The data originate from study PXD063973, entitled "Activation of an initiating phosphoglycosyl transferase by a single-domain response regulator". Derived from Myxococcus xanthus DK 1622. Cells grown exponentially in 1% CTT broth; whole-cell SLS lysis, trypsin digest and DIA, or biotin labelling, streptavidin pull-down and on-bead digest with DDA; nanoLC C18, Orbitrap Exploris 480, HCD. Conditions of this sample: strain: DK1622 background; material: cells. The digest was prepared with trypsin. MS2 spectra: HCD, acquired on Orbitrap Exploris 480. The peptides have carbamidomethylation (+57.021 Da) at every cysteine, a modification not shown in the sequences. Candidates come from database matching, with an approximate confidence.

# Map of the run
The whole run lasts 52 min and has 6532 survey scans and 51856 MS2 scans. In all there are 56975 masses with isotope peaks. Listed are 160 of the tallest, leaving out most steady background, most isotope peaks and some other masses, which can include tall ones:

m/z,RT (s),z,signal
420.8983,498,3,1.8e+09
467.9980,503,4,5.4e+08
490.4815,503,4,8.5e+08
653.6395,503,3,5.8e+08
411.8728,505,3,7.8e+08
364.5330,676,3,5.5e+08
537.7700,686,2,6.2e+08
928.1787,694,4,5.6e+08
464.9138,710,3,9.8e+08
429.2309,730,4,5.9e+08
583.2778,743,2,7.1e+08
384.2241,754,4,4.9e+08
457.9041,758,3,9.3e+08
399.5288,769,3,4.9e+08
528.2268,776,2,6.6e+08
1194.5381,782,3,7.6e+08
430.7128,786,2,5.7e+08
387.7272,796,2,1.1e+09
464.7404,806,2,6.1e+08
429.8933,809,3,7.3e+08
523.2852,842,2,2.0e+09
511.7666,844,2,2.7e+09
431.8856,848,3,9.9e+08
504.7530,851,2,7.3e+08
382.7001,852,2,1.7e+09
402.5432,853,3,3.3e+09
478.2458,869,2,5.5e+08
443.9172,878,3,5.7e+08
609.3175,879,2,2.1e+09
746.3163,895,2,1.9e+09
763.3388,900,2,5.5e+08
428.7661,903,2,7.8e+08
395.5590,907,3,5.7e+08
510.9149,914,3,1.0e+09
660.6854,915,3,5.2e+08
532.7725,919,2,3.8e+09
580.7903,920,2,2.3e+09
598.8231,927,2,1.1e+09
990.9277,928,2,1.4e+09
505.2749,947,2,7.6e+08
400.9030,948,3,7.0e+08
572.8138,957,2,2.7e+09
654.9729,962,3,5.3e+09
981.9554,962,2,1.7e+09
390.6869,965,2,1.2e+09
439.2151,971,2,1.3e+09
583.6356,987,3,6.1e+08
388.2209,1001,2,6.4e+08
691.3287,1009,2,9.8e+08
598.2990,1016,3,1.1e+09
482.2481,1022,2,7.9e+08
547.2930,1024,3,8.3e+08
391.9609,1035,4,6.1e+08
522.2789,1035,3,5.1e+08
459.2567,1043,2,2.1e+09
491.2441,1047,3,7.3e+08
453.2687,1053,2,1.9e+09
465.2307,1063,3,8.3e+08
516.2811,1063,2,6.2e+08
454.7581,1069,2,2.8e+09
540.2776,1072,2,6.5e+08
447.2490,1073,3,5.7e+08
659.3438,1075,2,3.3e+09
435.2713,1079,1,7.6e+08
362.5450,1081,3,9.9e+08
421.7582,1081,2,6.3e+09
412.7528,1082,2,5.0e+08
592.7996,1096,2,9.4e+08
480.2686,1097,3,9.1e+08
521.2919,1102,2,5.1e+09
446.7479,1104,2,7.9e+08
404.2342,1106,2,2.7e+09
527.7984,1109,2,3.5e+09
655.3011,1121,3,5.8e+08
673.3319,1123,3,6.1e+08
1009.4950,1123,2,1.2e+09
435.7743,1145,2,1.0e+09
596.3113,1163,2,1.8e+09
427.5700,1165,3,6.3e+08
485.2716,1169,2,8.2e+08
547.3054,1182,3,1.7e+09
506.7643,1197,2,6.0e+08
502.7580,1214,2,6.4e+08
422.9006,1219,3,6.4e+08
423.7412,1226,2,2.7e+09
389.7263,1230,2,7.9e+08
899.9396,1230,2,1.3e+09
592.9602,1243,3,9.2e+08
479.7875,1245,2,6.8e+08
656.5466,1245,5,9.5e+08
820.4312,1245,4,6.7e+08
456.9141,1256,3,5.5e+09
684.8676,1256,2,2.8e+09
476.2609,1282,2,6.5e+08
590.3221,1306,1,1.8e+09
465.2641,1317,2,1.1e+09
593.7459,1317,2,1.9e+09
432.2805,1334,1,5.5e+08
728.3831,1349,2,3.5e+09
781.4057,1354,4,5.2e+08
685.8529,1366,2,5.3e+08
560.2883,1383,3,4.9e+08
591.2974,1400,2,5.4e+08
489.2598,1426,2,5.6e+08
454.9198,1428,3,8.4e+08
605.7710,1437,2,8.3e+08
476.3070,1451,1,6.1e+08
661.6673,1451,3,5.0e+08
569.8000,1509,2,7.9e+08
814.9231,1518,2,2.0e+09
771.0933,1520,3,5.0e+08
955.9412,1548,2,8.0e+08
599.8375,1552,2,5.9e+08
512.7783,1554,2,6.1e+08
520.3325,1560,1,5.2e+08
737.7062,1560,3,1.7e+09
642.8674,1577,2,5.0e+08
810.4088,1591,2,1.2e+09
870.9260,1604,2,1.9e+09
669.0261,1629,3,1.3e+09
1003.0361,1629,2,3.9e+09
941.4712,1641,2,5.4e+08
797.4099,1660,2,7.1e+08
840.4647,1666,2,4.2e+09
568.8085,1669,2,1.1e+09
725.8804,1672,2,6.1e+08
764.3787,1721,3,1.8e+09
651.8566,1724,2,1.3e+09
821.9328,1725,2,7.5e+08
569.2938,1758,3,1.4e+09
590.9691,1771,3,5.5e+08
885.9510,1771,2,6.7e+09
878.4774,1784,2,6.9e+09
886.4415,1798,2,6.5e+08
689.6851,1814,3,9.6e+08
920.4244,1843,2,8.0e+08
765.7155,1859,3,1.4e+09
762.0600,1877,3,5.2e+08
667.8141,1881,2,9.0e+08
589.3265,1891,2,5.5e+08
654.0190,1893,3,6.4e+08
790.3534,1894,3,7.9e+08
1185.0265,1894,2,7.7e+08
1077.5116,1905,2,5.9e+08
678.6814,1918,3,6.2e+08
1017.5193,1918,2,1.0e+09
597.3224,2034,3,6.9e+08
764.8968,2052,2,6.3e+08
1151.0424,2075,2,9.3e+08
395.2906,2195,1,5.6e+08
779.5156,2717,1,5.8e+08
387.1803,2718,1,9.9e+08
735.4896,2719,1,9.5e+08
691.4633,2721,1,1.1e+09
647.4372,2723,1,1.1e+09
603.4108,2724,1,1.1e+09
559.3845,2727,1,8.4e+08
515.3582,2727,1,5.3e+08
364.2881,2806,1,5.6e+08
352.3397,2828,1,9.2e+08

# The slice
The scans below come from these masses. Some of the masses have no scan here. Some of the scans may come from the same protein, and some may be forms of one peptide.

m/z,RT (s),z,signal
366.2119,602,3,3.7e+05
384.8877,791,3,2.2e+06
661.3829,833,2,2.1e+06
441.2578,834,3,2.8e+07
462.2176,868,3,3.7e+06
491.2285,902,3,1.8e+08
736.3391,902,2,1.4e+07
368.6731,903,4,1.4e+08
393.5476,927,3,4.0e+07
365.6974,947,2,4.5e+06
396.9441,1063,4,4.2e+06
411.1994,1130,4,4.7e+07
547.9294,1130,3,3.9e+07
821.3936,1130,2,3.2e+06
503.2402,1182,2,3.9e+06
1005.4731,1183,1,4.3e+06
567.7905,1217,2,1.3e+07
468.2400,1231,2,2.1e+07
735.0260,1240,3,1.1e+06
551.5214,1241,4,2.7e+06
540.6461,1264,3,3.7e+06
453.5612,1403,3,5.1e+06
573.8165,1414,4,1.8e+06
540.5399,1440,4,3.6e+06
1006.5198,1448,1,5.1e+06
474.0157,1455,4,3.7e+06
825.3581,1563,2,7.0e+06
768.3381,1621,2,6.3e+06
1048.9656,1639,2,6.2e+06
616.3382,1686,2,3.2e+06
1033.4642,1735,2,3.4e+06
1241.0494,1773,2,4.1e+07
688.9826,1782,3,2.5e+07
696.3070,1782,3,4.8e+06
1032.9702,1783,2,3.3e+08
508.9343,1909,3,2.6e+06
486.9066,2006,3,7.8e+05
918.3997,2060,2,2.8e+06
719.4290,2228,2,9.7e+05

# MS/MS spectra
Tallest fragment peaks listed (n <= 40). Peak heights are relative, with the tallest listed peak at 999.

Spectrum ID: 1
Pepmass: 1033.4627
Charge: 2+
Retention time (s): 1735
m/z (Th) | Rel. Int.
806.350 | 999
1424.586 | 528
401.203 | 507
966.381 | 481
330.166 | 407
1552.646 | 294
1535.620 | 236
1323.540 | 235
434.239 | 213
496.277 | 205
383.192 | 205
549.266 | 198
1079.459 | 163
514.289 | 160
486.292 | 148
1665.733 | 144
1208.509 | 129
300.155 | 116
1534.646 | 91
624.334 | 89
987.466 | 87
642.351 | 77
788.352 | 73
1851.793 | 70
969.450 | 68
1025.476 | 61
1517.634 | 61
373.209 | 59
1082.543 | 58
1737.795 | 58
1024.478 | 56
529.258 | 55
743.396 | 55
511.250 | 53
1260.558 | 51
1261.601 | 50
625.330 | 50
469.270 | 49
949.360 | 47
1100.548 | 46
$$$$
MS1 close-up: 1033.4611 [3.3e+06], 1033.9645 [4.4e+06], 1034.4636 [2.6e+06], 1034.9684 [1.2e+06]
Explained peaks:
434.239 → y3 +WTK
549.266 → y4 +N(deam)
806.350 → y6 +PC
966.381 → y7 +C
1079.459 → y8 +L
1208.509 → y9 +E
1323.540 → y10 +D
1424.586 → y11 +T
1552.646 → y12 +Q
1665.733 → y13 +L
1851.793 → y15 +DA
330.166 → b3 +TLD
401.203 → b4 +A
514.289 → b5 +L
642.351 → b6 +Q
743.396 → b7 +T
987.466 → b9 +DE
1100.548 → b10 +L
788.352 → y6-18
949.360 → y7-17
1534.646 → y12-18
1535.620 → y12-17
383.192 → b4-18
496.277 → b5-18
624.334 → b6-18
969.450 → b9-18
1082.543 → b10-18
373.209 → a4
486.292 → a5
300.155 → int LDA
Best hit: TLDALQTDELCPCN(deam)WTK
Reliability: 99%
Source protein: Alkyl hydroperoxide reductase C (ahpC, Q1DC07)

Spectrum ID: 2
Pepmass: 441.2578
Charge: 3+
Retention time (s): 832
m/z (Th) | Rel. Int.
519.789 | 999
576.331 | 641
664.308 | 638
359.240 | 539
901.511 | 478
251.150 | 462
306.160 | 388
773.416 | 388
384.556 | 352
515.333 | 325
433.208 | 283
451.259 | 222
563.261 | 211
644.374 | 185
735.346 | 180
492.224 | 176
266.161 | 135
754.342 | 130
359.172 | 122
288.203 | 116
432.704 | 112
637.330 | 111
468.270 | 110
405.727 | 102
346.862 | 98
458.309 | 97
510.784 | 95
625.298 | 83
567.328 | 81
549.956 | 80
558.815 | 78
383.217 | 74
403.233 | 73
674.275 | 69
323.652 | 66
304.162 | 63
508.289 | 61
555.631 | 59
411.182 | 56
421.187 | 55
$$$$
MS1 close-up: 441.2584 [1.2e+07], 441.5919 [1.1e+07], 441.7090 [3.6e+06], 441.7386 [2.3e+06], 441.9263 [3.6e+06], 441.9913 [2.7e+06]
Explained peaks:
288.203 → y2 +LR
359.240 → y3 +A
458.309 → y4 +V
515.333 → y5 +G
644.374 → y6 +E
773.416 → y7 +E
901.511 → y8 +K
451.259 → y8^2
519.789 → y9^2 +H
346.862 → y9^3
576.331 → y10^2 +L
384.556 → y10^3
510.784 → y9-18^2
567.328 → y10-18^2
251.150 → int LH
266.161 → int HK
508.289 → int LHKE
Best hit: GILHKEEGVALR
Reliability: 99%
Source protein: Alkyl hydroperoxide reductase C (ahpC, Q1DC07)

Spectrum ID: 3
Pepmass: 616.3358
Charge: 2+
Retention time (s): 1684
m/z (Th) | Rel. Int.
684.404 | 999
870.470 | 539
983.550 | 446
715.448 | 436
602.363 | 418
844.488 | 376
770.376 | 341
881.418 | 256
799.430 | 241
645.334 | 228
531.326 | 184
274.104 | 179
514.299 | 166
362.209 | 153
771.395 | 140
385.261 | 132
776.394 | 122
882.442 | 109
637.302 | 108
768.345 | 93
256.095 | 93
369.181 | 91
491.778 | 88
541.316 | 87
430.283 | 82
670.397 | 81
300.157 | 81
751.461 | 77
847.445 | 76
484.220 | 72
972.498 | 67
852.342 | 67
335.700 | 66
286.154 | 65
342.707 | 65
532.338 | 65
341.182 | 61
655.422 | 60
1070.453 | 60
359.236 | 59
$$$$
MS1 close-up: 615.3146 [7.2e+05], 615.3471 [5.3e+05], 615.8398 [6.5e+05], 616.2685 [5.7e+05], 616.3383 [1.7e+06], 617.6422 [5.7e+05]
Explained peaks:
684.404 → y6
342.707 → y6^2
799.430 → y7 +D
870.470 → y8 +A
983.550 → y9 +I
362.209 → b3 +TFI
645.334 → b6 +ADP
300.157 → int IAD
Best hit: TFIADPEGIIR
Reliability: 99%
Source protein: Alkyl hydroperoxide reductase C (ahpC, Q1DC07)

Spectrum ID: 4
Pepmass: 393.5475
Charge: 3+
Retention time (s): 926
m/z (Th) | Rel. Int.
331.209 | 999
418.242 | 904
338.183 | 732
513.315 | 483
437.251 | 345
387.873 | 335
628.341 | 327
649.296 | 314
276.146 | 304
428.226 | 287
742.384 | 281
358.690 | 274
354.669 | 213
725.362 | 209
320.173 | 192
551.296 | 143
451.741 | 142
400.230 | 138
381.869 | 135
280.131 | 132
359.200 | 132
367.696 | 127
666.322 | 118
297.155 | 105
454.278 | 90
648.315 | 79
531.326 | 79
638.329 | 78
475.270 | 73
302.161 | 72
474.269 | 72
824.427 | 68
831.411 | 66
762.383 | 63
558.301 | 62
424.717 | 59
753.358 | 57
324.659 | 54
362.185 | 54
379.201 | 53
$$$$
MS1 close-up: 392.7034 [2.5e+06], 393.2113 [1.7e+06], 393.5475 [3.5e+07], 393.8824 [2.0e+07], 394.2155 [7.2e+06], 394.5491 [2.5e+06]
Explained peaks:
331.209 → y3 +VGR
400.230 → y4 +S(-h2o)
513.315 → y5 +L
628.341 → y6 +D
742.384 → y7 +N
338.183 → b3 +HVT
437.251 → b4 +V
551.296 → b5 +N
666.322 → b6 +D
424.717 → b8^2 +LS(-h2o)
725.362 → y7-17
824.427 → y8-17
320.173 → b3-18
648.315 → b6-18
649.296 → b6-17
324.659 → b6-18^2
762.383 → b7-17
638.329 → a6
387.873 → parent-17^3
Best hit: HVTVNDLS(-h2o)VGR
Reliability: 55%
Could also be: HVTVND(-h2o)LSVGR 25%
Too few site-determining ions to place the modification firmly.
Source protein: Alkyl hydroperoxide reductase C (ahpC, Q1DC07), if the peptide is right

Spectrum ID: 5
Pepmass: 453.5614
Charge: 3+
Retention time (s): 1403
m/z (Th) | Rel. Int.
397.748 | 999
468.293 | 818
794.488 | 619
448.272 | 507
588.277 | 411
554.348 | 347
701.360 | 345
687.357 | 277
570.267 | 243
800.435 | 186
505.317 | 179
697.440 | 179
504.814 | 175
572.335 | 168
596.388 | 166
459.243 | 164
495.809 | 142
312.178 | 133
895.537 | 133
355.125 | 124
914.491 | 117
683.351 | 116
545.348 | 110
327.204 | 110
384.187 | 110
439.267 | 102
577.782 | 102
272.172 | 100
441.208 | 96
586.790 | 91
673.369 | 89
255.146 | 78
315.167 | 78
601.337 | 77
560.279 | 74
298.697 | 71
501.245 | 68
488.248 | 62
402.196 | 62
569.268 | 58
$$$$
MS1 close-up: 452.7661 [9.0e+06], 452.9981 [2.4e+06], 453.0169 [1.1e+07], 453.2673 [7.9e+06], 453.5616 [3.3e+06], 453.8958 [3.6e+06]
Explained peaks:
312.178 → y2 +HR
459.243 → y3 +F
572.335 → y4 +L
687.357 → y5 +D
800.435 → y6 +L
914.491 → y7 +N
586.790 → y9^2 +EE
577.782 → y9-18^2
Best hit: SVEENLDLFHR
Reliability: 99%
Source protein: Glutamine--tRNA ligase (glnS, Q1D9U0)

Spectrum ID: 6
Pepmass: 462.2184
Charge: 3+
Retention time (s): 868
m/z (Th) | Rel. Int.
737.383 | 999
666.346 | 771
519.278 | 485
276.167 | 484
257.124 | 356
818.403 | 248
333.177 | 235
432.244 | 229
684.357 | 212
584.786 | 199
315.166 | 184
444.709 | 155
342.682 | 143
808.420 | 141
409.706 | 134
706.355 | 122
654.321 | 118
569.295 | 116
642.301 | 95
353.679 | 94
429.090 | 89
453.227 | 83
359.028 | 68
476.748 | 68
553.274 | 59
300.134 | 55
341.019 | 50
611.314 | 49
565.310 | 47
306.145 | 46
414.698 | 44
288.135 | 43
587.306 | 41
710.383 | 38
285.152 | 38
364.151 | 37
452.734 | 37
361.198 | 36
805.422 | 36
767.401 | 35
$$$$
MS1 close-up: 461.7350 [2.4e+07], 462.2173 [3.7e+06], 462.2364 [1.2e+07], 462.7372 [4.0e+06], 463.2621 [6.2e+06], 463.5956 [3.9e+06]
Explained peaks:
361.198 → y2 +WR
569.295 → y4 +HA
285.152 → y4^2
706.355 → y5 +H
353.679 → y5^2
805.422 → y6 +V
476.748 → y7^2 +F
584.786 → y9^2 +SE
642.301 → y10^2 +D
Best hit: TDSEFVHHAWR
Reliability: 99%
Source protein: Alkyl hydroperoxide reductase C (ahpC, Q1DC07)

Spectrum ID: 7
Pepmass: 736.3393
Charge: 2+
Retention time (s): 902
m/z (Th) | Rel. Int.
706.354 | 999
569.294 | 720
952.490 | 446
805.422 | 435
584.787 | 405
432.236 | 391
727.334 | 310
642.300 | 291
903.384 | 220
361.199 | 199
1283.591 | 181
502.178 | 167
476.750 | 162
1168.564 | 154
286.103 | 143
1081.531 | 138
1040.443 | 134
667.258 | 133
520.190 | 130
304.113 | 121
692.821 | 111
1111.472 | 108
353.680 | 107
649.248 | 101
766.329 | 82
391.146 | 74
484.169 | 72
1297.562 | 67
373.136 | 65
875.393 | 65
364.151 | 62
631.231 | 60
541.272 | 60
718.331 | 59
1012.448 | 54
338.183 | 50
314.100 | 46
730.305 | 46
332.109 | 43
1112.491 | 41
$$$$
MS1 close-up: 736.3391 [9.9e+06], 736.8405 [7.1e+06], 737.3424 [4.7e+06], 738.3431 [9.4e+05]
Compared with scan 6, this peptide measures about 87.03 Da heavier. Shared peaks include scan 6's y2, y4, y5, y6, y7^2, y9^2 and y10^2.
Explained peaks:
361.199 → y2 +WR
432.236 → y3 +A
569.294 → y4 +H
706.354 → y5 +H
805.422 → y6 +V
952.490 → y7 +F
476.750 → y7^2
1081.531 → y8 +E
541.272 → y8^2
1168.564 → y9 +S
584.787 → y9^2
1283.591 → y10 +D
642.300 → y10^2
692.821 → y11^2 +T
304.113 → b3 +STD
391.146 → b4 +S
520.190 → b5 +E
667.258 → b6 +F
766.329 → b7 +V
903.384 → b8 +H
1040.443 → b9 +H
1111.472 → b10 +A
1297.562 → b11 +W
286.103 → b3-18
373.136 → b4-18
502.178 → b5-18
649.248 → b6-18
875.393 → a8
1012.448 → a9
727.334 → parent-18^2
314.100 → int DSE-18
332.109 → int DSE
364.151 → int SEF
Best hit: STDSEFVHHAWR
Reliability: 99%
Source protein: Alkyl hydroperoxide reductase C (ahpC, Q1DC07)

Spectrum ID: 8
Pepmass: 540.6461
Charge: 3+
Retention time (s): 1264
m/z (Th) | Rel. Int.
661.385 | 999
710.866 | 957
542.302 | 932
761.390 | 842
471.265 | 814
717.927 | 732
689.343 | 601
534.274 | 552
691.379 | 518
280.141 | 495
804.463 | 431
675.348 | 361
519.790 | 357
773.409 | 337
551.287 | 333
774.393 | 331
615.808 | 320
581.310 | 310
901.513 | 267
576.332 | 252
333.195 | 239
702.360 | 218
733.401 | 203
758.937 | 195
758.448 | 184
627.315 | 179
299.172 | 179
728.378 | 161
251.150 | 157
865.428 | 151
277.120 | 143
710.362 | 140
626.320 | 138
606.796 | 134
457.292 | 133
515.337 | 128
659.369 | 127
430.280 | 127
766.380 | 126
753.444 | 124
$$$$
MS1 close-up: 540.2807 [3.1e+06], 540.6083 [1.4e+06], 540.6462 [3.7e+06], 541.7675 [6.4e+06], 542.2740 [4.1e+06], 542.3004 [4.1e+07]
Against scan 2, the neutral mass is about 298.16 Da heavier. The peaks in common include scan 2's y8, y9^2 and y10^2.
Explained peaks:
901.513 → y8
519.790 → y9^2 +H
576.332 → y10^2 +L
661.385 → y12^2 +GI
717.927 → y13^2 +L
753.444 → y14^2 +A
299.172 → b3 +NAL
Best hit: NALGILHKEEGVALR
Reliability: 99%
Source protein: Alkyl hydroperoxide reductase C (ahpC, Q1DC07)

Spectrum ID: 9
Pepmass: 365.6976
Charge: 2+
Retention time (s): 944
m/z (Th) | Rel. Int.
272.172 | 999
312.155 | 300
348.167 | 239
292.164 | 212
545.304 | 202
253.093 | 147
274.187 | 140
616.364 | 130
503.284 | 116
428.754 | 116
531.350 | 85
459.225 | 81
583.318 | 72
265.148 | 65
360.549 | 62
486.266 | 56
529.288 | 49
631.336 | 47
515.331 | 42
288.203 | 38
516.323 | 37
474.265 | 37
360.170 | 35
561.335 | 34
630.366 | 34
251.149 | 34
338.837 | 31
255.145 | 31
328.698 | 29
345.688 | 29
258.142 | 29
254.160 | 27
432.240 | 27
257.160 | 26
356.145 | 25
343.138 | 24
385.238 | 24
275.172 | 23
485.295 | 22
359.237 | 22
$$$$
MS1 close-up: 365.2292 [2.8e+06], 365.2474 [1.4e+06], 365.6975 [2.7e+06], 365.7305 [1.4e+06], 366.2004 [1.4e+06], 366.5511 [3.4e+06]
Explained peaks: none made
Best hit: not identified

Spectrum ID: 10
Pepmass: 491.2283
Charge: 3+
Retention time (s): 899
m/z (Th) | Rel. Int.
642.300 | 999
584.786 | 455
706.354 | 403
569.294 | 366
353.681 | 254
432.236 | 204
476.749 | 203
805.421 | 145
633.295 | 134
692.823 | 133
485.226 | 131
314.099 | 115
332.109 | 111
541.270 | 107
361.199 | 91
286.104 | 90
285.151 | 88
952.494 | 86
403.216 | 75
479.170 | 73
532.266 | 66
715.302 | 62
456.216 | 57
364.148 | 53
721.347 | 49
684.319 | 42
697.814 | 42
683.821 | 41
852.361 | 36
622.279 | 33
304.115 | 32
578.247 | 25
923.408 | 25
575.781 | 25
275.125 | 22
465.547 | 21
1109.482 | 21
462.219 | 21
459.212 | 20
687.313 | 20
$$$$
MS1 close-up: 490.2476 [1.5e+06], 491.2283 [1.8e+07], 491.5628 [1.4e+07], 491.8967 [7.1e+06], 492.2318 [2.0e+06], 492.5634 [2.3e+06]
Same neutral mass as scan 7, in a different charge state and at about the same time. Shared peaks include that scan's y5, y6, y7, y7^2, y8^2, y9^2, y10^2 and y11^2.
Explained peaks:
361.199 → y2 +WR
432.236 → y3 +A
569.294 → y4 +H
285.151 → y4^2
706.354 → y5 +H
353.681 → y5^2
805.421 → y6 +V
403.216 → y6^2
952.494 → y7 +F
476.749 → y7^2
541.270 → y8^2 +E
584.786 → y9^2 +S
642.300 → y10^2 +D
692.823 → y11^2 +T
462.219 → y11^3
304.115 → b3 +STD
532.266 → y8-18^2
575.781 → y9-18^2
633.295 → y10-18^2
683.821 → y11-18^2
286.104 → b3-18
485.226 → parent-18^3
275.125 → int HH
314.099 → int DSE-18
332.109 → int DSE
364.148 → int SEF
684.319 → y11-18^2 isotope
Best hit: STDSEFVHHAWR
Reliability: 99%
Source protein: Alkyl hydroperoxide reductase C (ahpC, Q1DC07)

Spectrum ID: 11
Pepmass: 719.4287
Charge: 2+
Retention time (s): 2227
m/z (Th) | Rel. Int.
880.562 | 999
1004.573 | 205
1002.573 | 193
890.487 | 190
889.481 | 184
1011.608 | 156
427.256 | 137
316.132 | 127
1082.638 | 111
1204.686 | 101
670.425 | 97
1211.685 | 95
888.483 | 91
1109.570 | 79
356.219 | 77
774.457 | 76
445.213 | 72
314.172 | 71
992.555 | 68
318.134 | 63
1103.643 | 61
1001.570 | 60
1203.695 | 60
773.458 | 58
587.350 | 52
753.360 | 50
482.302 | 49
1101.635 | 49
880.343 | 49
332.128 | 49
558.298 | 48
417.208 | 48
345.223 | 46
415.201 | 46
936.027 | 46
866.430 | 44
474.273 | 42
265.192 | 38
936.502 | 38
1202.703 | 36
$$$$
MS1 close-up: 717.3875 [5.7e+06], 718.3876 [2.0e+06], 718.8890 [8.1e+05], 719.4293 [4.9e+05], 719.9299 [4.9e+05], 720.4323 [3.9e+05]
Explained peaks:
670.425 → y6
880.562 → y8 +PL
1011.608 → y9 +M
1082.638 → y10 +A
1211.685 → y11 +E
356.219 → b3 +LLE
427.256 → b4 +A
558.298 → b5 +M
314.172 → int LEA
332.128 → int EAM
445.213 → int LEAM
Best hit: LLEAMPLPTALIR
Reliability: 90%
Source protein: histidine kinase (MXAN_6015, Q1CZM3)

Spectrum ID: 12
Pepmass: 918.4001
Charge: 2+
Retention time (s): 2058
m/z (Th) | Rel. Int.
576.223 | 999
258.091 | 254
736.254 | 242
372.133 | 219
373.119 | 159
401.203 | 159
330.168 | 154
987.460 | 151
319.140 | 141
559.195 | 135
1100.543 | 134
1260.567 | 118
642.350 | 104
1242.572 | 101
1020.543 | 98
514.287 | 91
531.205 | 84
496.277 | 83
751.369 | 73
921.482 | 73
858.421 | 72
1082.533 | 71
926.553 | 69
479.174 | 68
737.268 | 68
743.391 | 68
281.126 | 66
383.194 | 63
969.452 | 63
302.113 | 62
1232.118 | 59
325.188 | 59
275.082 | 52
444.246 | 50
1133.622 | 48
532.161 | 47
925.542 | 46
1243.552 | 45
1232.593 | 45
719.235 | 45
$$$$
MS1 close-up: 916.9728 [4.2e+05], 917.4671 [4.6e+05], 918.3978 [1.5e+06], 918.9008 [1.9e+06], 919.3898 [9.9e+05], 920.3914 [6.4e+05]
Relative to scan 1, the neutral mass is about 230.13 Da lighter. Recurring here: that scan's b3, b4, b5, b6, b7, b9 and b10. Moved by the same mass: scan 1's y4 to 319.140 (y2 here), y6 to 576.223 (y4 here), y7 to 736.254 (y5 here).
Explained peaks:
319.140 → y2 +NW
479.174 → y3 +C
576.223 → y4 +P
736.254 → y5 +C
330.168 → b3 +TLD
401.203 → b4 +A
514.287 → b5 +L
642.350 → b6 +Q
743.391 → b7 +T
858.421 → b8 +D
987.460 → b9 +E
1100.543 → b10 +L
1260.567 → b11 +C
302.113 → y2-17
559.195 → y4-17
719.235 → y5-17
383.194 → b4-18
496.277 → b5-18
969.452 → b9-18
1082.533 → b10-18
1242.572 → b11-18
1243.552 → b11-17
258.091 → int CP
275.082 → int CN
372.133 → int PCN
531.205 → int LCPC
532.161 → int CPCN
Best hit: TLDALQTDELCPCNW
Reliability: 99%
Source protein: Alkyl hydroperoxide reductase C (ahpC, Q1DC07)

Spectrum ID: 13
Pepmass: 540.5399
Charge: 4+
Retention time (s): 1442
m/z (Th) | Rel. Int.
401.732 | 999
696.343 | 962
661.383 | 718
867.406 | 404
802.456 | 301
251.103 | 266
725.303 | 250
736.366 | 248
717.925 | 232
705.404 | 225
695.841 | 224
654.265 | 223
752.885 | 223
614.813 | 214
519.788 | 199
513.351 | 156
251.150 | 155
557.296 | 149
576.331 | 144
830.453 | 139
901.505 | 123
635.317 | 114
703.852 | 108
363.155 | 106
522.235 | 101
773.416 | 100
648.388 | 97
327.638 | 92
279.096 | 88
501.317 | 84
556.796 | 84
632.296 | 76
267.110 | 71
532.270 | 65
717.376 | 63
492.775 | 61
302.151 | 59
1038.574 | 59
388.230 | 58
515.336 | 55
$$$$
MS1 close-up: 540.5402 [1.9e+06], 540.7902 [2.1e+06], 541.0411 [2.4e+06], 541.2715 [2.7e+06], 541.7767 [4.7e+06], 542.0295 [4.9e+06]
Compared with scan 8, the neutral mass is about 539.21 Da heavier. Recurring here: scan 8's y8, y9^2, y10^2, y12^2 and y13^2.
Explained peaks:
515.336 → y5
773.416 → y7 +EE
901.505 → y8 +K
1038.574 → y9 +H
519.788 → y9^2
576.331 → y10^2 +L
661.383 → y12^2 +GI
717.925 → y13^2 +L
267.110 → b2 +HE
654.265 → b5 +LCN
327.638 → b5^2
725.303 → b6 +A
363.155 → b6^2
Best hit: HELCNALGILHKEEGVALR
Reliability: 99%
Source protein: Alkyl hydroperoxide reductase C (ahpC, Q1DC07)

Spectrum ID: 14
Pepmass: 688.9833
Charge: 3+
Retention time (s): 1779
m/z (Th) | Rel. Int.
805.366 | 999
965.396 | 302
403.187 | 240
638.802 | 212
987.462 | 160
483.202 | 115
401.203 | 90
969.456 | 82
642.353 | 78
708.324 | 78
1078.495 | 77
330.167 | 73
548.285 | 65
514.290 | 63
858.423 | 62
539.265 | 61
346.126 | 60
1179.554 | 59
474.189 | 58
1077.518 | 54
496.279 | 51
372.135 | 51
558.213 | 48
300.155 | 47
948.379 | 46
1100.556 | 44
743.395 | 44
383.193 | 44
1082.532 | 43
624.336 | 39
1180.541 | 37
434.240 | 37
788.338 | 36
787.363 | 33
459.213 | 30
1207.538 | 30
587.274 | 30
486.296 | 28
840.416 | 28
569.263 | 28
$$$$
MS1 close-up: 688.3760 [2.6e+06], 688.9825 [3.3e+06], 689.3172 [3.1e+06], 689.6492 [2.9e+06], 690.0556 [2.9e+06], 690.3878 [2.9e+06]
Relative to scan 1, this peptide measures about 0.98 Da lighter. Recurring here: scan 1's b3, b4, b5, b6, b7, b9, b10 and y3. Moved by the same mass: that scan's y4 to 548.285, y6 to 805.366, y7 to 965.396, y8 to 1078.495, y9 to 1207.538.
Explained peaks:
434.240 → y3 +WTK
548.285 → y4 +N
708.324 → y5 +C
805.366 → y6 +P
403.187 → y6^2
965.396 → y7 +C
483.202 → y7^2
1078.495 → y8 +L
1207.538 → y9 +E
330.167 → b3 +TLD
401.203 → b4 +A
514.290 → b5 +L
642.353 → b6 +Q
743.395 → b7 +T
858.423 → b8 +D
987.462 → b9 +E
1100.556 → b10 +L
787.363 → y6-18
788.338 → y6-17
948.379 → y7-17
383.193 → b4-18
496.279 → b5-18
624.336 → b6-18
840.416 → b8-18
969.456 → b9-18
1082.532 → b10-18
486.296 → a5
300.155 → int LDA
346.126 → int TDE
372.135 → int PCN
459.213 → int TDEL
558.213 → int PCNW
Best hit: TLDALQTDELCPCNWTK
Reliability: 99%
Source protein: Alkyl hydroperoxide reductase C (ahpC, Q1DC07)

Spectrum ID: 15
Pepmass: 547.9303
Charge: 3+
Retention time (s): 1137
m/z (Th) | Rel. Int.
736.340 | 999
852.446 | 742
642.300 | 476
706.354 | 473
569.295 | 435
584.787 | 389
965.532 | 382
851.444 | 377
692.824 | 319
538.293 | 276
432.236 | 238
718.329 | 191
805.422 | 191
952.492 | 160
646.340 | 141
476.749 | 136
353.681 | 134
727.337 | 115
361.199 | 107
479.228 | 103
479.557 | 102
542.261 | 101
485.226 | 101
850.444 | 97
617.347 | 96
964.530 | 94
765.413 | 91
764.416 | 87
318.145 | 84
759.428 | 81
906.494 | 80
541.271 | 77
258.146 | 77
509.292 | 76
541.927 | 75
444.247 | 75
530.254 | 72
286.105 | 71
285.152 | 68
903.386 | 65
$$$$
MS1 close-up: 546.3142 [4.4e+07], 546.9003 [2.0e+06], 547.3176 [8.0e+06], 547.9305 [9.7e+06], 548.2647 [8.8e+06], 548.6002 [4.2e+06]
Against scan 7, the neutral mass is about 170.11 Da heavier. The peaks in common include scan 7's y5, y6, y7, y7^2, y8^2, y9^2, y10^2 and y11^2.
Explained peaks:
361.199 → y2 +WR
432.236 → y3 +A
569.295 → y4 +H
285.152 → y4^2
706.354 → y5 +H
353.681 → y5^2
805.422 → y6 +V
952.492 → y7 +F
476.749 → y7^2
541.271 → y8^2 +E
584.787 → y9^2 +S
642.300 → y10^2 +D
692.824 → y11^2 +T
736.340 → y12^2 +S
258.146 → b3 +GLS
727.337 → y12-18^2
541.927 → parent-18^3
542.261 → parent-17^3
Best hit: GLSTDSEFVHHAWR
Reliability: 99%
Source protein: Alkyl hydroperoxide reductase C (ahpC, Q1DC07)

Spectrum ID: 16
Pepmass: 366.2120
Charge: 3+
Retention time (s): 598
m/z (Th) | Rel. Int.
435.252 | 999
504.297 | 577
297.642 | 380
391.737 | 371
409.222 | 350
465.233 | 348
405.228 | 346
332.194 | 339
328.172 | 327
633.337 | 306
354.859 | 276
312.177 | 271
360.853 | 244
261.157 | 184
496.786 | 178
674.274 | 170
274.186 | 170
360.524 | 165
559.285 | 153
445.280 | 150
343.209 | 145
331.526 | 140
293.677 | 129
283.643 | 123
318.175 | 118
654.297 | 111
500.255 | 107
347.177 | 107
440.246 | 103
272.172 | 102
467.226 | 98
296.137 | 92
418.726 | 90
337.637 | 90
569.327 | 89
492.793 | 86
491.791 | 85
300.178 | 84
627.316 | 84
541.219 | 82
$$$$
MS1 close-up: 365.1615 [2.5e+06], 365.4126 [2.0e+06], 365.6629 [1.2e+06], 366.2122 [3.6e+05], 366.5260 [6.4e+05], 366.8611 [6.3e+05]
Explained peaks:
343.209 → y3 +PAR
293.677 → y5^2 +SR
391.737 → y7^2 +PV
435.252 → y8^2 +S
491.791 → y9^2 +I
Best hit: NISPVSRPAR
Reliability: 99%
Source protein: ImpG/VasA (MXAN_4811, Q1D301)
Likely interfering peptide: RGNHEVMVR, 3+, precursor 366.53. Ions: y2 274.186, b3 328.172, y3 405.228, b4 465.233, y4 504.297, y5 633.337

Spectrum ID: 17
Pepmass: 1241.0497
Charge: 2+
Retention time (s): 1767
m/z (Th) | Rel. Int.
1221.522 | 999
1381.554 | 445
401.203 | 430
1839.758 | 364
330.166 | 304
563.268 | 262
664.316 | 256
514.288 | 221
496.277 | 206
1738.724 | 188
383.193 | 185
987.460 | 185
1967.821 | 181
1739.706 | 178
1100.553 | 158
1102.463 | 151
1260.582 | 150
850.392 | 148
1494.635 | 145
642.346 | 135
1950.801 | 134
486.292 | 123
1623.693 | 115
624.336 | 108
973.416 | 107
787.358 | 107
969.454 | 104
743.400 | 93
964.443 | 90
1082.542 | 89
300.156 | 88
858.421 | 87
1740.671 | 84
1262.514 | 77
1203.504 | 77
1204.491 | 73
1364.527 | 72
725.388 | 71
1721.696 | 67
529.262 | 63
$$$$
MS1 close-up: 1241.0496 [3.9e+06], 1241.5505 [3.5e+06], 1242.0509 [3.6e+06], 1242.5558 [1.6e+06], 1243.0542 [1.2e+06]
Relative to scan 14, the neutral mass is about 416.16 Da heavier. The peaks in common include that scan's b3, b4, b5, b6, b7, b8, b9 and b10. Moved by the same mass: that scan's y3 to 850.392 (y7 here), y4 to 964.443 (y8 here), y6 to 1221.522 (y10 here), y7 to 1381.554 (y11 here), y8 to 1494.635 (y12 here).
Explained peaks:
563.268 → y5
664.316 → y6 +T
850.392 → y7 +W
964.443 → y8 +N
1221.522 → y10 +PC
1381.554 → y11 +C
1494.635 → y12 +L
1623.693 → y13 +E
1738.724 → y14 +D
1839.758 → y15 +T
1967.821 → y16 +Q
330.166 → b3 +TLD
401.203 → b4 +A
514.288 → b5 +L
642.346 → b6 +Q
743.400 → b7 +T
858.421 → b8 +D
987.460 → b9 +E
1100.553 → b10 +L
1260.582 → b11 +C
1203.504 → y10-18
1204.491 → y10-17
1364.527 → y11-17
1721.696 → y14-17
1950.801 → y16-17
383.193 → b4-18
496.277 → b5-18
624.336 → b6-18
725.388 → b7-18
969.454 → b9-18
1082.542 → b10-18
486.292 → a5
300.156 → int LDA
787.358 → int PCNWTK
Best hit: TLDALQTDELCPCNWTKGEET
Reliability: 99%
Source protein: Alkyl hydroperoxide reductase C (ahpC, Q1DC07)

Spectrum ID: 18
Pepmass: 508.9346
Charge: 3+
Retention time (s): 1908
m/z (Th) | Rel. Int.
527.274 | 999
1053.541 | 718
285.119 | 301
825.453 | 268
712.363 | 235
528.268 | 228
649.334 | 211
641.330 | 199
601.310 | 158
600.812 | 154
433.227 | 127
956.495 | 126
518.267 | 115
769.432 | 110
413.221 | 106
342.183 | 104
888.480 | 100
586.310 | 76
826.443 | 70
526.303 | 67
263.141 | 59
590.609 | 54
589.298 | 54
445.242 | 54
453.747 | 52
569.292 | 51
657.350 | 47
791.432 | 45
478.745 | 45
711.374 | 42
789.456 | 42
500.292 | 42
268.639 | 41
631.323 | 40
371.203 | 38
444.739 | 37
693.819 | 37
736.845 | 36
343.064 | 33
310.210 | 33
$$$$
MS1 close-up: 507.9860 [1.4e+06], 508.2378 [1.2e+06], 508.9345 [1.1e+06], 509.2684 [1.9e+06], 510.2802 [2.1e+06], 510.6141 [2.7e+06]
Explained peaks:
285.119 → y2 +HE
413.221 → y3 +K
526.303 → y4 +I
641.330 → y5 +D
712.363 → y6 +A
825.453 → y7 +L
956.495 → y8 +M
478.745 → y8^2
1053.541 → y9 +P
527.274 → y9^2
600.812 → y10^2 +F
649.334 → y11^2 +P
433.227 → y11^3
518.267 → y9-18^2
342.183 → int PFP
586.310 → int PFPML
657.350 → int PFPMLA
601.310 → y10^2 isotope
Best hit: NLPFPMLADIKHE
Reliability: 50%
Could also be: NLPFPMLADLKHE 50%
I/L variants: identical fragment masses.
Source protein: Alkyl hydroperoxide reductase C (ahpC, Q1DC07)

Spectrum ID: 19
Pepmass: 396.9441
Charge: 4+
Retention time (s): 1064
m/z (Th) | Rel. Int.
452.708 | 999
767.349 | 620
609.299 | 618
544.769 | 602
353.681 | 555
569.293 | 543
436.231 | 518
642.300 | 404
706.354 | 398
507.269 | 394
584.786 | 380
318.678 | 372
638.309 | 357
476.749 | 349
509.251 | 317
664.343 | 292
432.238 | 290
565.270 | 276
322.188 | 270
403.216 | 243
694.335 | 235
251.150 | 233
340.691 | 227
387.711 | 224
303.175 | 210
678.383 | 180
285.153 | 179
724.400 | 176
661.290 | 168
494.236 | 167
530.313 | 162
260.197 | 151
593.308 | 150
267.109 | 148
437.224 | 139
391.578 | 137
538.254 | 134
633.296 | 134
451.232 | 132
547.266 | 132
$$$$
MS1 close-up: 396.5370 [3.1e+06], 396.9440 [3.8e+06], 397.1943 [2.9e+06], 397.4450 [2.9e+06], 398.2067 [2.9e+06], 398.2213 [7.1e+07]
Compared with scan 15, this peptide measures about 57.02 Da lighter. The peaks in common include scan 15's y3, y4, y4^2, y5, y5^2, y7^2, y9^2 and y10^2.
Explained peaks:
432.238 → y3 +AWR
569.293 → y4 +H
285.153 → y4^2
706.354 → y5 +H
353.681 → y5^2
403.216 → y6^2 +V
476.749 → y7^2 +F
584.786 → y9^2 +SE
642.300 → y10^2 +D
633.296 → y10-18^2
Best hit: LSTDSEFVHHAWR
Reliability: 99%
Source protein: Alkyl hydroperoxide reductase C (ahpC, Q1DC07)

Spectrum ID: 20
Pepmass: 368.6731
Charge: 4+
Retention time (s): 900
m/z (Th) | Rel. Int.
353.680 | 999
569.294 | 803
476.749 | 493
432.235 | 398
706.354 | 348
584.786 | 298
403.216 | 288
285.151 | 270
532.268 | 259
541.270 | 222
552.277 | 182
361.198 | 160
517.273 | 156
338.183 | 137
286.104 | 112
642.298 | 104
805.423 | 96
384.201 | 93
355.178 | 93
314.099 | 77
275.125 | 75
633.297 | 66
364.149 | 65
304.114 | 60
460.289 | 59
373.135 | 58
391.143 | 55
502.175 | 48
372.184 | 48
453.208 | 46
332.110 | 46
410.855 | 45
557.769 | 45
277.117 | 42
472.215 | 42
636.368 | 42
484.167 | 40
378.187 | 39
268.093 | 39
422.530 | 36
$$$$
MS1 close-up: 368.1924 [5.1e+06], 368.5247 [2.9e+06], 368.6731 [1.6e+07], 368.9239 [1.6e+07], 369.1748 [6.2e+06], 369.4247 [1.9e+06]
Same neutral mass as scan 10, at another charge and at about the same time. The peaks in common include that scan's y5, y5^2, y6, y6^2, y7^2, y8^2, y9^2 and y10^2.
Explained peaks:
361.198 → y2 +WR
432.235 → y3 +A
569.294 → y4 +H
285.151 → y4^2
706.354 → y5 +H
353.680 → y5^2
805.423 → y6 +V
403.216 → y6^2
476.749 → y7^2 +F
541.270 → y8^2 +E
584.786 → y9^2 +S
642.298 → y10^2 +D
304.114 → b3 +STD
391.143 → b4 +S
532.268 → y8-18^2
633.297 → y10-18^2
286.104 → b3-18
373.135 → b4-18
502.175 → b5-18
275.125 → int HH
277.117 → int EF
314.099 → int DSE-18
332.110 → int DSE
364.149 → int SEF
384.201 → int FVH
Best hit: STDSEFVHHAWR
Reliability: 99%
Source protein: Alkyl hydroperoxide reductase C (ahpC, Q1DC07)

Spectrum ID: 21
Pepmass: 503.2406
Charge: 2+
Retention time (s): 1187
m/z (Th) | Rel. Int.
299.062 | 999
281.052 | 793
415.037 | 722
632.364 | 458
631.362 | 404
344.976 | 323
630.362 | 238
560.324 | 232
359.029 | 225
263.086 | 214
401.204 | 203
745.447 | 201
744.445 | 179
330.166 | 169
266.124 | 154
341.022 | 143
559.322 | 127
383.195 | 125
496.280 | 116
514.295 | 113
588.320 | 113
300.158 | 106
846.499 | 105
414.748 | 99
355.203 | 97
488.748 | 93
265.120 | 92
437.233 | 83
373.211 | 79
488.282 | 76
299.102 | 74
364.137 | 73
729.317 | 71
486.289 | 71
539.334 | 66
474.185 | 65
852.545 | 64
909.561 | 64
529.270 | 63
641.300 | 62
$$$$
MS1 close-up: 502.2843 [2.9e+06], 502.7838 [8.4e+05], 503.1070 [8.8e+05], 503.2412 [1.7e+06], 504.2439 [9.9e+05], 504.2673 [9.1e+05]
Against scan 12, this peptide measures about 830.32 Da lighter. The peaks in common include scan 12's b3, b4 and b5.
Explained peaks:
263.086 → y2 +DE
364.137 → y3 +T
330.166 → b3 +TLD
401.204 → b4 +A
514.295 → b5 +L
474.185 → y4-18
383.195 → b4-18
496.280 → b5-18
373.211 → a4
Best hit: TLDALQTDE
Reliability: 90%
Source protein: Alkyl hydroperoxide reductase C (ahpC, Q1DC07)

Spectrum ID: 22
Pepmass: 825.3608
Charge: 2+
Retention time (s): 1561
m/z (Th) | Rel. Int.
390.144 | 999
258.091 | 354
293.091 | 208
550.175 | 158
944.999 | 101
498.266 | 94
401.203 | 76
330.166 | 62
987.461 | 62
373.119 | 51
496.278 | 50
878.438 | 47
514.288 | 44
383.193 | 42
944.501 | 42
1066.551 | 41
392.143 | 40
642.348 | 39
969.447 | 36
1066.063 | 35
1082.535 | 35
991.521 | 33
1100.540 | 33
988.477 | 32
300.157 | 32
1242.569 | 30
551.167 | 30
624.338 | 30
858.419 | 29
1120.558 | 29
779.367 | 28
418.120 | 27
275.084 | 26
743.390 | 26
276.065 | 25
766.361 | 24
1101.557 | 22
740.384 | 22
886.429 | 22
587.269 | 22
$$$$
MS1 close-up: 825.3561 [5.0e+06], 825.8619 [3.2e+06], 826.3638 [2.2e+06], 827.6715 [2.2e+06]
Relative to scan 12, this peptide measures about 186.08 Da lighter. Recurring here: that scan's b3, b4, b5, b6, b7, b8, b9 and b10. Moved by the same mass: that scan's y3 to 293.091 (y2 here), y4 to 390.144 (y3 here), y5 to 550.175 (y4 here).
Explained peaks:
293.091 → y2 +CN
390.144 → y3 +P
550.175 → y4 +C
330.166 → b3 +TLD
401.203 → b4 +A
514.288 → b5 +L
642.348 → b6 +Q
743.390 → b7 +T
858.419 → b8 +D
987.461 → b9 +E
1100.540 → b10 +L
276.065 → y2-17
373.119 → y3-17
383.193 → b4-18
496.278 → b5-18
624.338 → b6-18
969.447 → b9-18
1082.535 → b10-18
1242.569 → b11-18
258.091 → int CP
300.157 → int LDA
418.120 → int CPC
Best hit: TLDALQTDELCPCN
Reliability: 99%
Source protein: Alkyl hydroperoxide reductase C (ahpC, Q1DC07)

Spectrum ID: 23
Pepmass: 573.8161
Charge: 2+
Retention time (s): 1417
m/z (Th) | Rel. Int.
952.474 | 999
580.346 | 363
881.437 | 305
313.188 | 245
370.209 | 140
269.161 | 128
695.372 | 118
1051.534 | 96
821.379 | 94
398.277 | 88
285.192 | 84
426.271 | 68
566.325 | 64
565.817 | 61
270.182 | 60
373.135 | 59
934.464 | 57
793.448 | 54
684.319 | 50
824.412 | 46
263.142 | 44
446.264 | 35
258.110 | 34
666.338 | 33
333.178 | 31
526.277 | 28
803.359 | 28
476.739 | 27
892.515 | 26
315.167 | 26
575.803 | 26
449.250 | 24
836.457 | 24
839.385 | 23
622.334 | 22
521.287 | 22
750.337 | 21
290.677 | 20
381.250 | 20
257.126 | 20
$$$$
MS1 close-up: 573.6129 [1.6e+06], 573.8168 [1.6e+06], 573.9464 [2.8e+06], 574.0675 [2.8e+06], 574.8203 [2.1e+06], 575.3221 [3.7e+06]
Explained peaks: none made
Best hit: no peptide assigned

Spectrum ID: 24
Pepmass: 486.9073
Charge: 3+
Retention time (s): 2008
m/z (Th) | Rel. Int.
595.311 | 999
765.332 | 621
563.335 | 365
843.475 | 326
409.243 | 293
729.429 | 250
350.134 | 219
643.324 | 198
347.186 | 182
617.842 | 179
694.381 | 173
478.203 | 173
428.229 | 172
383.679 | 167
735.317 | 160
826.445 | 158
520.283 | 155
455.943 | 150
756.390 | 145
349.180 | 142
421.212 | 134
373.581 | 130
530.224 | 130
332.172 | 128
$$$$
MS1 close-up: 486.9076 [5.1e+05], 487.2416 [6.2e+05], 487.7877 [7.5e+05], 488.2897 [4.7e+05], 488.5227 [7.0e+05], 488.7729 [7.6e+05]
Explained peaks: none made
Best hit: none found

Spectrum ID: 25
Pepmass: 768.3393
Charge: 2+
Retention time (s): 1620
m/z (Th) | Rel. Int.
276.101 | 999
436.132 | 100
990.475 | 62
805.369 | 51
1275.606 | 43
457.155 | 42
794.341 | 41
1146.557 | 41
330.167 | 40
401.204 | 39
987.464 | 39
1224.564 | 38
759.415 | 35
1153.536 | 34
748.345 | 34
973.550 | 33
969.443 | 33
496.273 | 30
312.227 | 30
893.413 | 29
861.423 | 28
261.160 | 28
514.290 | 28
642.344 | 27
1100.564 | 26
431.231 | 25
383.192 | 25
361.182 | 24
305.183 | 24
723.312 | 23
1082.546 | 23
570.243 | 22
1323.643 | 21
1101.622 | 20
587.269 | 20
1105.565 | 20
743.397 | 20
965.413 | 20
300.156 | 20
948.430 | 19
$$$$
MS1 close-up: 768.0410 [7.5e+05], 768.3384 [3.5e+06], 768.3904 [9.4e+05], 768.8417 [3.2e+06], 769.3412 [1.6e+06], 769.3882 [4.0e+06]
Compared with scan 22, the neutral mass is about 114.04 Da lighter. The peaks in common include that scan's b3, b4, b5, b6, b7, b9 and b10. Shifted by that mass: scan 22's y3 to 276.101 (y2 here), y4 to 436.132 (y3 here).
Explained peaks:
276.101 → y2 +PC
436.132 → y3 +C
330.167 → b3 +TLD
401.204 → b4 +A
514.290 → b5 +L
642.344 → b6 +Q
743.397 → b7 +T
987.464 → b9 +DE
1100.564 → b10 +L
383.192 → b4-18
496.273 → b5-18
969.443 → b9-18
1082.546 → b10-18
300.156 → int LDA
Best hit: TLDALQTDELCPC
Reliability: 99%
Source protein: Alkyl hydroperoxide reductase C (ahpC, Q1DC07)

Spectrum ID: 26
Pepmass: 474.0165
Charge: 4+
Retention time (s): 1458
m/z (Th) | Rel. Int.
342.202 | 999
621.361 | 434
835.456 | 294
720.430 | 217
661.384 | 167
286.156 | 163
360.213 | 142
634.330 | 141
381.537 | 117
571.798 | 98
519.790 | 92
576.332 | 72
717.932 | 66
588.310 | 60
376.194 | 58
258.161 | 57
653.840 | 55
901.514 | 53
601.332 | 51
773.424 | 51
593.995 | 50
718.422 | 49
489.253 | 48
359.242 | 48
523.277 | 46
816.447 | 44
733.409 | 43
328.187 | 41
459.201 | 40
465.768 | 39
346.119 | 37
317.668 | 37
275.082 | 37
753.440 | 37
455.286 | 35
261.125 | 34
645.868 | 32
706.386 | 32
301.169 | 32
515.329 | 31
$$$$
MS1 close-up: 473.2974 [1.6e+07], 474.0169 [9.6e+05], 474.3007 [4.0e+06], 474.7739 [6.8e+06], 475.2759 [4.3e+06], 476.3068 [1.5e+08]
Compared with scan 13, this peptide measures about 266.09 Da lighter. Recurring here: scan 13's y5, y7, y8, y9^2, y10^2, y12^2 and y13^2. Shifted by that mass: that scan's b6 to 459.201 (b4 here).
Explained peaks:
359.242 → y3 +ALR
515.329 → y5 +GV
773.424 → y7 +EE
901.514 → y8 +K
301.169 → y8^3
519.790 → y9^2 +H
576.332 → y10^2 +L
661.384 → y12^2 +GI
717.932 → y13^2 +L
753.440 → y14^2 +A
593.995 → y16^3 +CN
459.201 → b4
Best hit: LCNALGILHKEEGVALR
Reliability: 99%
Source protein: Alkyl hydroperoxide reductase C (ahpC, Q1DC07)

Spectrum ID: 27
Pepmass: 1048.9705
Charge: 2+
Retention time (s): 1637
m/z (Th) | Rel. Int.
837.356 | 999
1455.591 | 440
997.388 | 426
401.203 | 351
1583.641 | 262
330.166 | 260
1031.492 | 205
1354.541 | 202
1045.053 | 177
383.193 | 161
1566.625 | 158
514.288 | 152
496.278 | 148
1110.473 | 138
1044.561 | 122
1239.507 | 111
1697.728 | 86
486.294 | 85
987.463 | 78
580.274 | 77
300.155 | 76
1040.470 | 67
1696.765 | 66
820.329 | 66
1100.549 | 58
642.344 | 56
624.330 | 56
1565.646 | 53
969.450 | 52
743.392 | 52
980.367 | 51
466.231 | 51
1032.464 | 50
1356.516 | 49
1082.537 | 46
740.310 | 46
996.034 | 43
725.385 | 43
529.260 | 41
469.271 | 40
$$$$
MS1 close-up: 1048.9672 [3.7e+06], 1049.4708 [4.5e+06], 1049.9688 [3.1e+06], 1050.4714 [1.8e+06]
Relative to scan 14, the neutral mass is about 32.00 Da heavier. Recurring here: scan 14's b3, b4, b5, b6, b7, b9 and b10. Moved by the same mass: scan 14's y3 to 466.231, y4 to 580.274, y5 to 740.310, y6 to 837.356, y7 to 997.388.
Explained peaks:
466.231 → y3 +W(diox)TK
580.274 → y4 +N
740.310 → y5 +C
837.356 → y6 +P
997.388 → y7 +C
1110.473 → y8 +L
1239.507 → y9 +E
1354.541 → y10 +D
1455.591 → y11 +T
1583.641 → y12 +Q
330.166 → b3 +TLD
401.203 → b4 +A
514.288 → b5 +L
642.344 → b6 +Q
743.392 → b7 +T
987.463 → b9 +DE
1100.549 → b10 +L
820.329 → y6-17
980.367 → y7-17
1565.646 → y12-18
1566.625 → y12-17
383.193 → b4-18
496.278 → b5-18
624.330 → b6-18
725.385 → b7-18
969.450 → b9-18
1082.537 → b10-18
486.294 → a5
300.155 → int LDA
Best hit: TLDALQTDELCPCNW(diox)TK
Reliability: 90%
Source protein: Alkyl hydroperoxide reductase C (ahpC, Q1DC07)

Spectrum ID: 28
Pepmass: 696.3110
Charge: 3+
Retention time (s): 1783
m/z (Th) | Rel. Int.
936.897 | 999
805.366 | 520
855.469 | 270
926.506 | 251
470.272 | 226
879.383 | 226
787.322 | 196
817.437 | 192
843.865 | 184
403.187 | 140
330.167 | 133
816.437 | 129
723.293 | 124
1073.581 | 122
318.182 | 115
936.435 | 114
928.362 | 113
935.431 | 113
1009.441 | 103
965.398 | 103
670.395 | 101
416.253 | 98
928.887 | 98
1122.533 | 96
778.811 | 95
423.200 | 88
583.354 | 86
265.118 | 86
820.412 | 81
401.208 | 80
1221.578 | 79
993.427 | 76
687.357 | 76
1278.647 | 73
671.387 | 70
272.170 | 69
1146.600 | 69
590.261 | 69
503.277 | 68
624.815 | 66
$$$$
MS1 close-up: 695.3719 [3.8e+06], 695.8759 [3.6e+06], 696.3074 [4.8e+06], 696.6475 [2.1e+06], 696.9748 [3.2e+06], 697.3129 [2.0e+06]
Compared with scan 14, the neutral mass is about 21.98 Da heavier. Recurring here: scan 14's b3, y6, y6^2 and y7. Moved by the same mass: that scan's b9 to 1009.441, b10 to 1122.533.
Explained peaks:
805.366 → y6
403.187 → y6^2
965.398 → y7 +C
723.293 → y11^2
787.322 → y12^2 +Q
843.865 → y13^2 +L
879.383 → y14^2 +A
936.897 → y15^2 +D
330.167 → b3 +TLD
1009.441 → b9
1122.533 → b10 +L
778.811 → y12-17^2
Best hit: TLDALQTDELCPCNWTK + a sodium ion in place of a proton (+21.982 Da) (site open)
Reliability: 90%
Source protein: Alkyl hydroperoxide reductase C (ahpC, Q1DC07)

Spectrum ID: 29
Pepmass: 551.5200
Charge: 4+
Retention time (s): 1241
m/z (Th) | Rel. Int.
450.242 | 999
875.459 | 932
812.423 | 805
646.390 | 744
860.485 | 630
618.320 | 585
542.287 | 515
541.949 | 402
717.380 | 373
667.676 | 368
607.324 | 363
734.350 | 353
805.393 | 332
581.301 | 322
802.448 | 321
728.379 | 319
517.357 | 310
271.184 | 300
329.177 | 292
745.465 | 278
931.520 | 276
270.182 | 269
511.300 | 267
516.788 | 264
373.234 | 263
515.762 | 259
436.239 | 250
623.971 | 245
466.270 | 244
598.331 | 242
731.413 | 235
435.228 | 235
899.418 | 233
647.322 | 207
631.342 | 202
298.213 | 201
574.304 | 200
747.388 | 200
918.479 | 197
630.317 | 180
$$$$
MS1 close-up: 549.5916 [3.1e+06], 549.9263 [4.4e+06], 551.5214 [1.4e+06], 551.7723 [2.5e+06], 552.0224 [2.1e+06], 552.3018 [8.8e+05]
Explained peaks:
646.390 → y5
745.465 → y6 +V
373.234 → y6^2
860.485 → y7 +D
931.520 → y8 +A
466.270 → y8^2
516.788 → y9^2 +T
747.388 → y14^2
667.676 → y18^3
607.324 → y12-18^2
Best hit: SDLEQHFDAGATADVETLRK
Reliability: 90%
Source protein: Large ribosomal subunit protein uL15 (rplO, Q1D756)

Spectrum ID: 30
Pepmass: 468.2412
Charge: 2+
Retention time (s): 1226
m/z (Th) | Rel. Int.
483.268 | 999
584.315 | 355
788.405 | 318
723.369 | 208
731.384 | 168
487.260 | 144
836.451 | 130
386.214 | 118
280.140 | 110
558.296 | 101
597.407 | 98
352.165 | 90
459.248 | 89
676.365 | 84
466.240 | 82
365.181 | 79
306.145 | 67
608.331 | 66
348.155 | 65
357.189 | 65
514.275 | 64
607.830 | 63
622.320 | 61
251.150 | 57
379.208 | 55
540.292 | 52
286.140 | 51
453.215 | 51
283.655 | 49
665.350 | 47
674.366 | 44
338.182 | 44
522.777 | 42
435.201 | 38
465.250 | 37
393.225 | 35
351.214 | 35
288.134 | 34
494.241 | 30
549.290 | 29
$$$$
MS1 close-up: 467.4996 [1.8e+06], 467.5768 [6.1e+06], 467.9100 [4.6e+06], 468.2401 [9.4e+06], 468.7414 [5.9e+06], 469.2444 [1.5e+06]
Explained peaks:
386.214 → y3 +PNR
483.268 → y4 +P
584.315 → y5 +T
731.384 → y6 +F
788.405 → y7 +G
352.165 → b3 +FGF
453.215 → b4 +T
466.240 → y4-17
283.655 → y5-18^2
357.189 → y6-18^2
435.201 → b4-18
288.134 → int GFT-18
306.145 → int GFT
Best hit: FGFTPPNR
Reliability: 99%
Source protein: Large ribosomal subunit protein uL15 (rplO, Q1D756)

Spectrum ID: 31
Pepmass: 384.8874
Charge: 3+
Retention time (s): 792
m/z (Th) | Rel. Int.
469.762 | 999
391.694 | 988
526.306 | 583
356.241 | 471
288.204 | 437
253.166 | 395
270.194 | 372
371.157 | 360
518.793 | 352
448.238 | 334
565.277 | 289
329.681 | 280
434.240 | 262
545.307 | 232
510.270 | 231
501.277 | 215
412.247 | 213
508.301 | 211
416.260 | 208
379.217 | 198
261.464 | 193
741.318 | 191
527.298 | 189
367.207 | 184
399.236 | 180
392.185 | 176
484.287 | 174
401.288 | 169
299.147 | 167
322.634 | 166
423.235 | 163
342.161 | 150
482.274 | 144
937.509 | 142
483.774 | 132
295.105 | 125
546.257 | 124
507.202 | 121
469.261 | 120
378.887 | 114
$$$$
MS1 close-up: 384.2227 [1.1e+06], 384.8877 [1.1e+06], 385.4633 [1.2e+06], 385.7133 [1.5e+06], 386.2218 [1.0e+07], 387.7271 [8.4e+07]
Explained peaks:
288.204 → y2 +LR
401.288 → y3 +L
412.247 → y6^2 +REH
469.762 → y7^2 +D
526.306 → y8^2 +L
270.194 → y2-18
378.887 → parent-18^3
379.217 → parent-17^3
Best hit: TLDREHLLR
Reliability: 90%
Source protein: ImpG/VasA (MXAN_4811, Q1D301)

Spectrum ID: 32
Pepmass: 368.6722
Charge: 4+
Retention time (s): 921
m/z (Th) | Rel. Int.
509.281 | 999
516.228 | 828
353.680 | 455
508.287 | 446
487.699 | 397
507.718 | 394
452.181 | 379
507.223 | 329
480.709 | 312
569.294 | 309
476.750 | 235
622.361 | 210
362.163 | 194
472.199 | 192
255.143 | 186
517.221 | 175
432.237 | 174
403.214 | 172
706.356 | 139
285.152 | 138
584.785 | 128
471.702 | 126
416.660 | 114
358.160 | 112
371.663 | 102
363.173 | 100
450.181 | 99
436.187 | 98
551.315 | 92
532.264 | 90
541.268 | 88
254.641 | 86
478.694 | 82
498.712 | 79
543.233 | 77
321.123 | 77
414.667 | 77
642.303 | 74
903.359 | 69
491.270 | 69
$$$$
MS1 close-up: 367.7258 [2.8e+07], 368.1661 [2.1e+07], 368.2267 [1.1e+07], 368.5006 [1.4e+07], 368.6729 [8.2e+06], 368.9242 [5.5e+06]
The same neutral mass as scan 10, in a different charge state and at about the same time. The peaks in common include that scan's y4^2, y5, y5^2, y6^2, y7^2, y8^2, y9^2 and y10^2.
Explained peaks:
432.237 → y3 +AWR
569.294 → y4 +H
285.152 → y4^2
706.356 → y5 +H
353.680 → y5^2
403.214 → y6^2 +V
476.750 → y7^2 +F
541.268 → y8^2 +E
584.785 → y9^2 +S
642.303 → y10^2 +D
532.264 → y8-18^2
Best hit: STDSEFVHHAWR
Reliability: 99%
Source protein: Alkyl hydroperoxide reductase C (ahpC, Q1DC07)

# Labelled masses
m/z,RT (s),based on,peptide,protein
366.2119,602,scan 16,NISPVSRPAR,ImpG/VasA (Q1D301)
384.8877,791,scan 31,TLDREHLLR,ImpG/VasA (Q1D301)
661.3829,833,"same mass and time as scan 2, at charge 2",GILHKEEGVALR,ahpC
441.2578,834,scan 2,GILHKEEGVALR,ahpC
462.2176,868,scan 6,TDSEFVHHAWR,ahpC
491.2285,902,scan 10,STDSEFVHHAWR,ahpC
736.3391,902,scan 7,STDSEFVHHAWR,ahpC
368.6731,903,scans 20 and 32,STDSEFVHHAWR,ahpC
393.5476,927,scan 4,HVTVNDLS(-h2o)VGR (uncertain),"ahpC, if the peptide is right"
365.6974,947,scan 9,unassigned,-
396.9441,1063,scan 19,LSTDSEFVHHAWR,ahpC
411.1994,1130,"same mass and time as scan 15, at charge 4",GLSTDSEFVHHAWR,ahpC
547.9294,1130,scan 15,GLSTDSEFVHHAWR,ahpC
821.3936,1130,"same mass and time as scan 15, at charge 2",GLSTDSEFVHHAWR,ahpC
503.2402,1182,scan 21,TLDALQTDE,ahpC
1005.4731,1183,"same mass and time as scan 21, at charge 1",TLDALQTDE,ahpC
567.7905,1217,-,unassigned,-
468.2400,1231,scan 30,FGFTPPNR,rplO
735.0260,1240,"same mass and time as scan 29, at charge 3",SDLEQHFDAGATADVETLRK,rplO
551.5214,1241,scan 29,SDLEQHFDAGATADVETLRK,rplO
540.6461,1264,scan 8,NALGILHKEEGVALR,ahpC
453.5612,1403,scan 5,SVEENLDLFHR,glnS
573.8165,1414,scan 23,unassigned,-
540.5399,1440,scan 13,HELCNALGILHKEEGVALR,ahpC
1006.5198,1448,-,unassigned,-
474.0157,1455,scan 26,LCNALGILHKEEGVALR,ahpC
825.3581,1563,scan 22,TLDALQTDELCPCN,ahpC
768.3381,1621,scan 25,TLDALQTDELCPC,ahpC
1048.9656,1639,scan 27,TLDALQTDELCPCNW(diox)TK,ahpC
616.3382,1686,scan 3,TFIADPEGIIR,ahpC
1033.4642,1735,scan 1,TLDALQTDELCPCN(deam)WTK,ahpC
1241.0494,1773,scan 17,TLDALQTDELCPCNWTKGEET,ahpC
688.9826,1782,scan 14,TLDALQTDELCPCNWTK,ahpC
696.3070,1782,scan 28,TLDALQTDELCPCNWTK + a sodium ion in place of a proton (+21.982 Da) (site open),ahpC
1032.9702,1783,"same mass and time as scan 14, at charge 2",TLDALQTDELCPCNWTK,ahpC
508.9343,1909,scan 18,NLPFPMLADIKHE (I or L uncertain),ahpC
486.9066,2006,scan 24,unassigned,-
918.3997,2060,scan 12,TLDALQTDELCPCNW,ahpC
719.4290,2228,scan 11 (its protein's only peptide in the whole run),LLEAMPLPTALIR,histidine kinase (Q1CZM3) (rests on one peptide)

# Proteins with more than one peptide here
- Scans 1, 2, 3, 6, 7, 8, 10, 12, 13, 14, 15, 17, 18, 19, 20, 21, 22, 25, 26, 27, 28 and 32: 16 peptides of Alkyl hydroperoxide reductase C (ahpC, Q1DC07). These scans cover residues 74-87, 95-124, 126-136 and 155-175 of its 184 residues. Scan 4 may belong here too.
- Scans 16 and 31: 2 peptides of ImpG/VasA (MXAN_4811, Q1D301). These scans cover residues 308-316 and 435-444 of its 583 residues.
- Scans 29 and 30: 2 peptides of Large ribosomal subunit protein uL15 (rplO, Q1D756). These scans cover residues 65-72 and 81-100 of its 175 residues.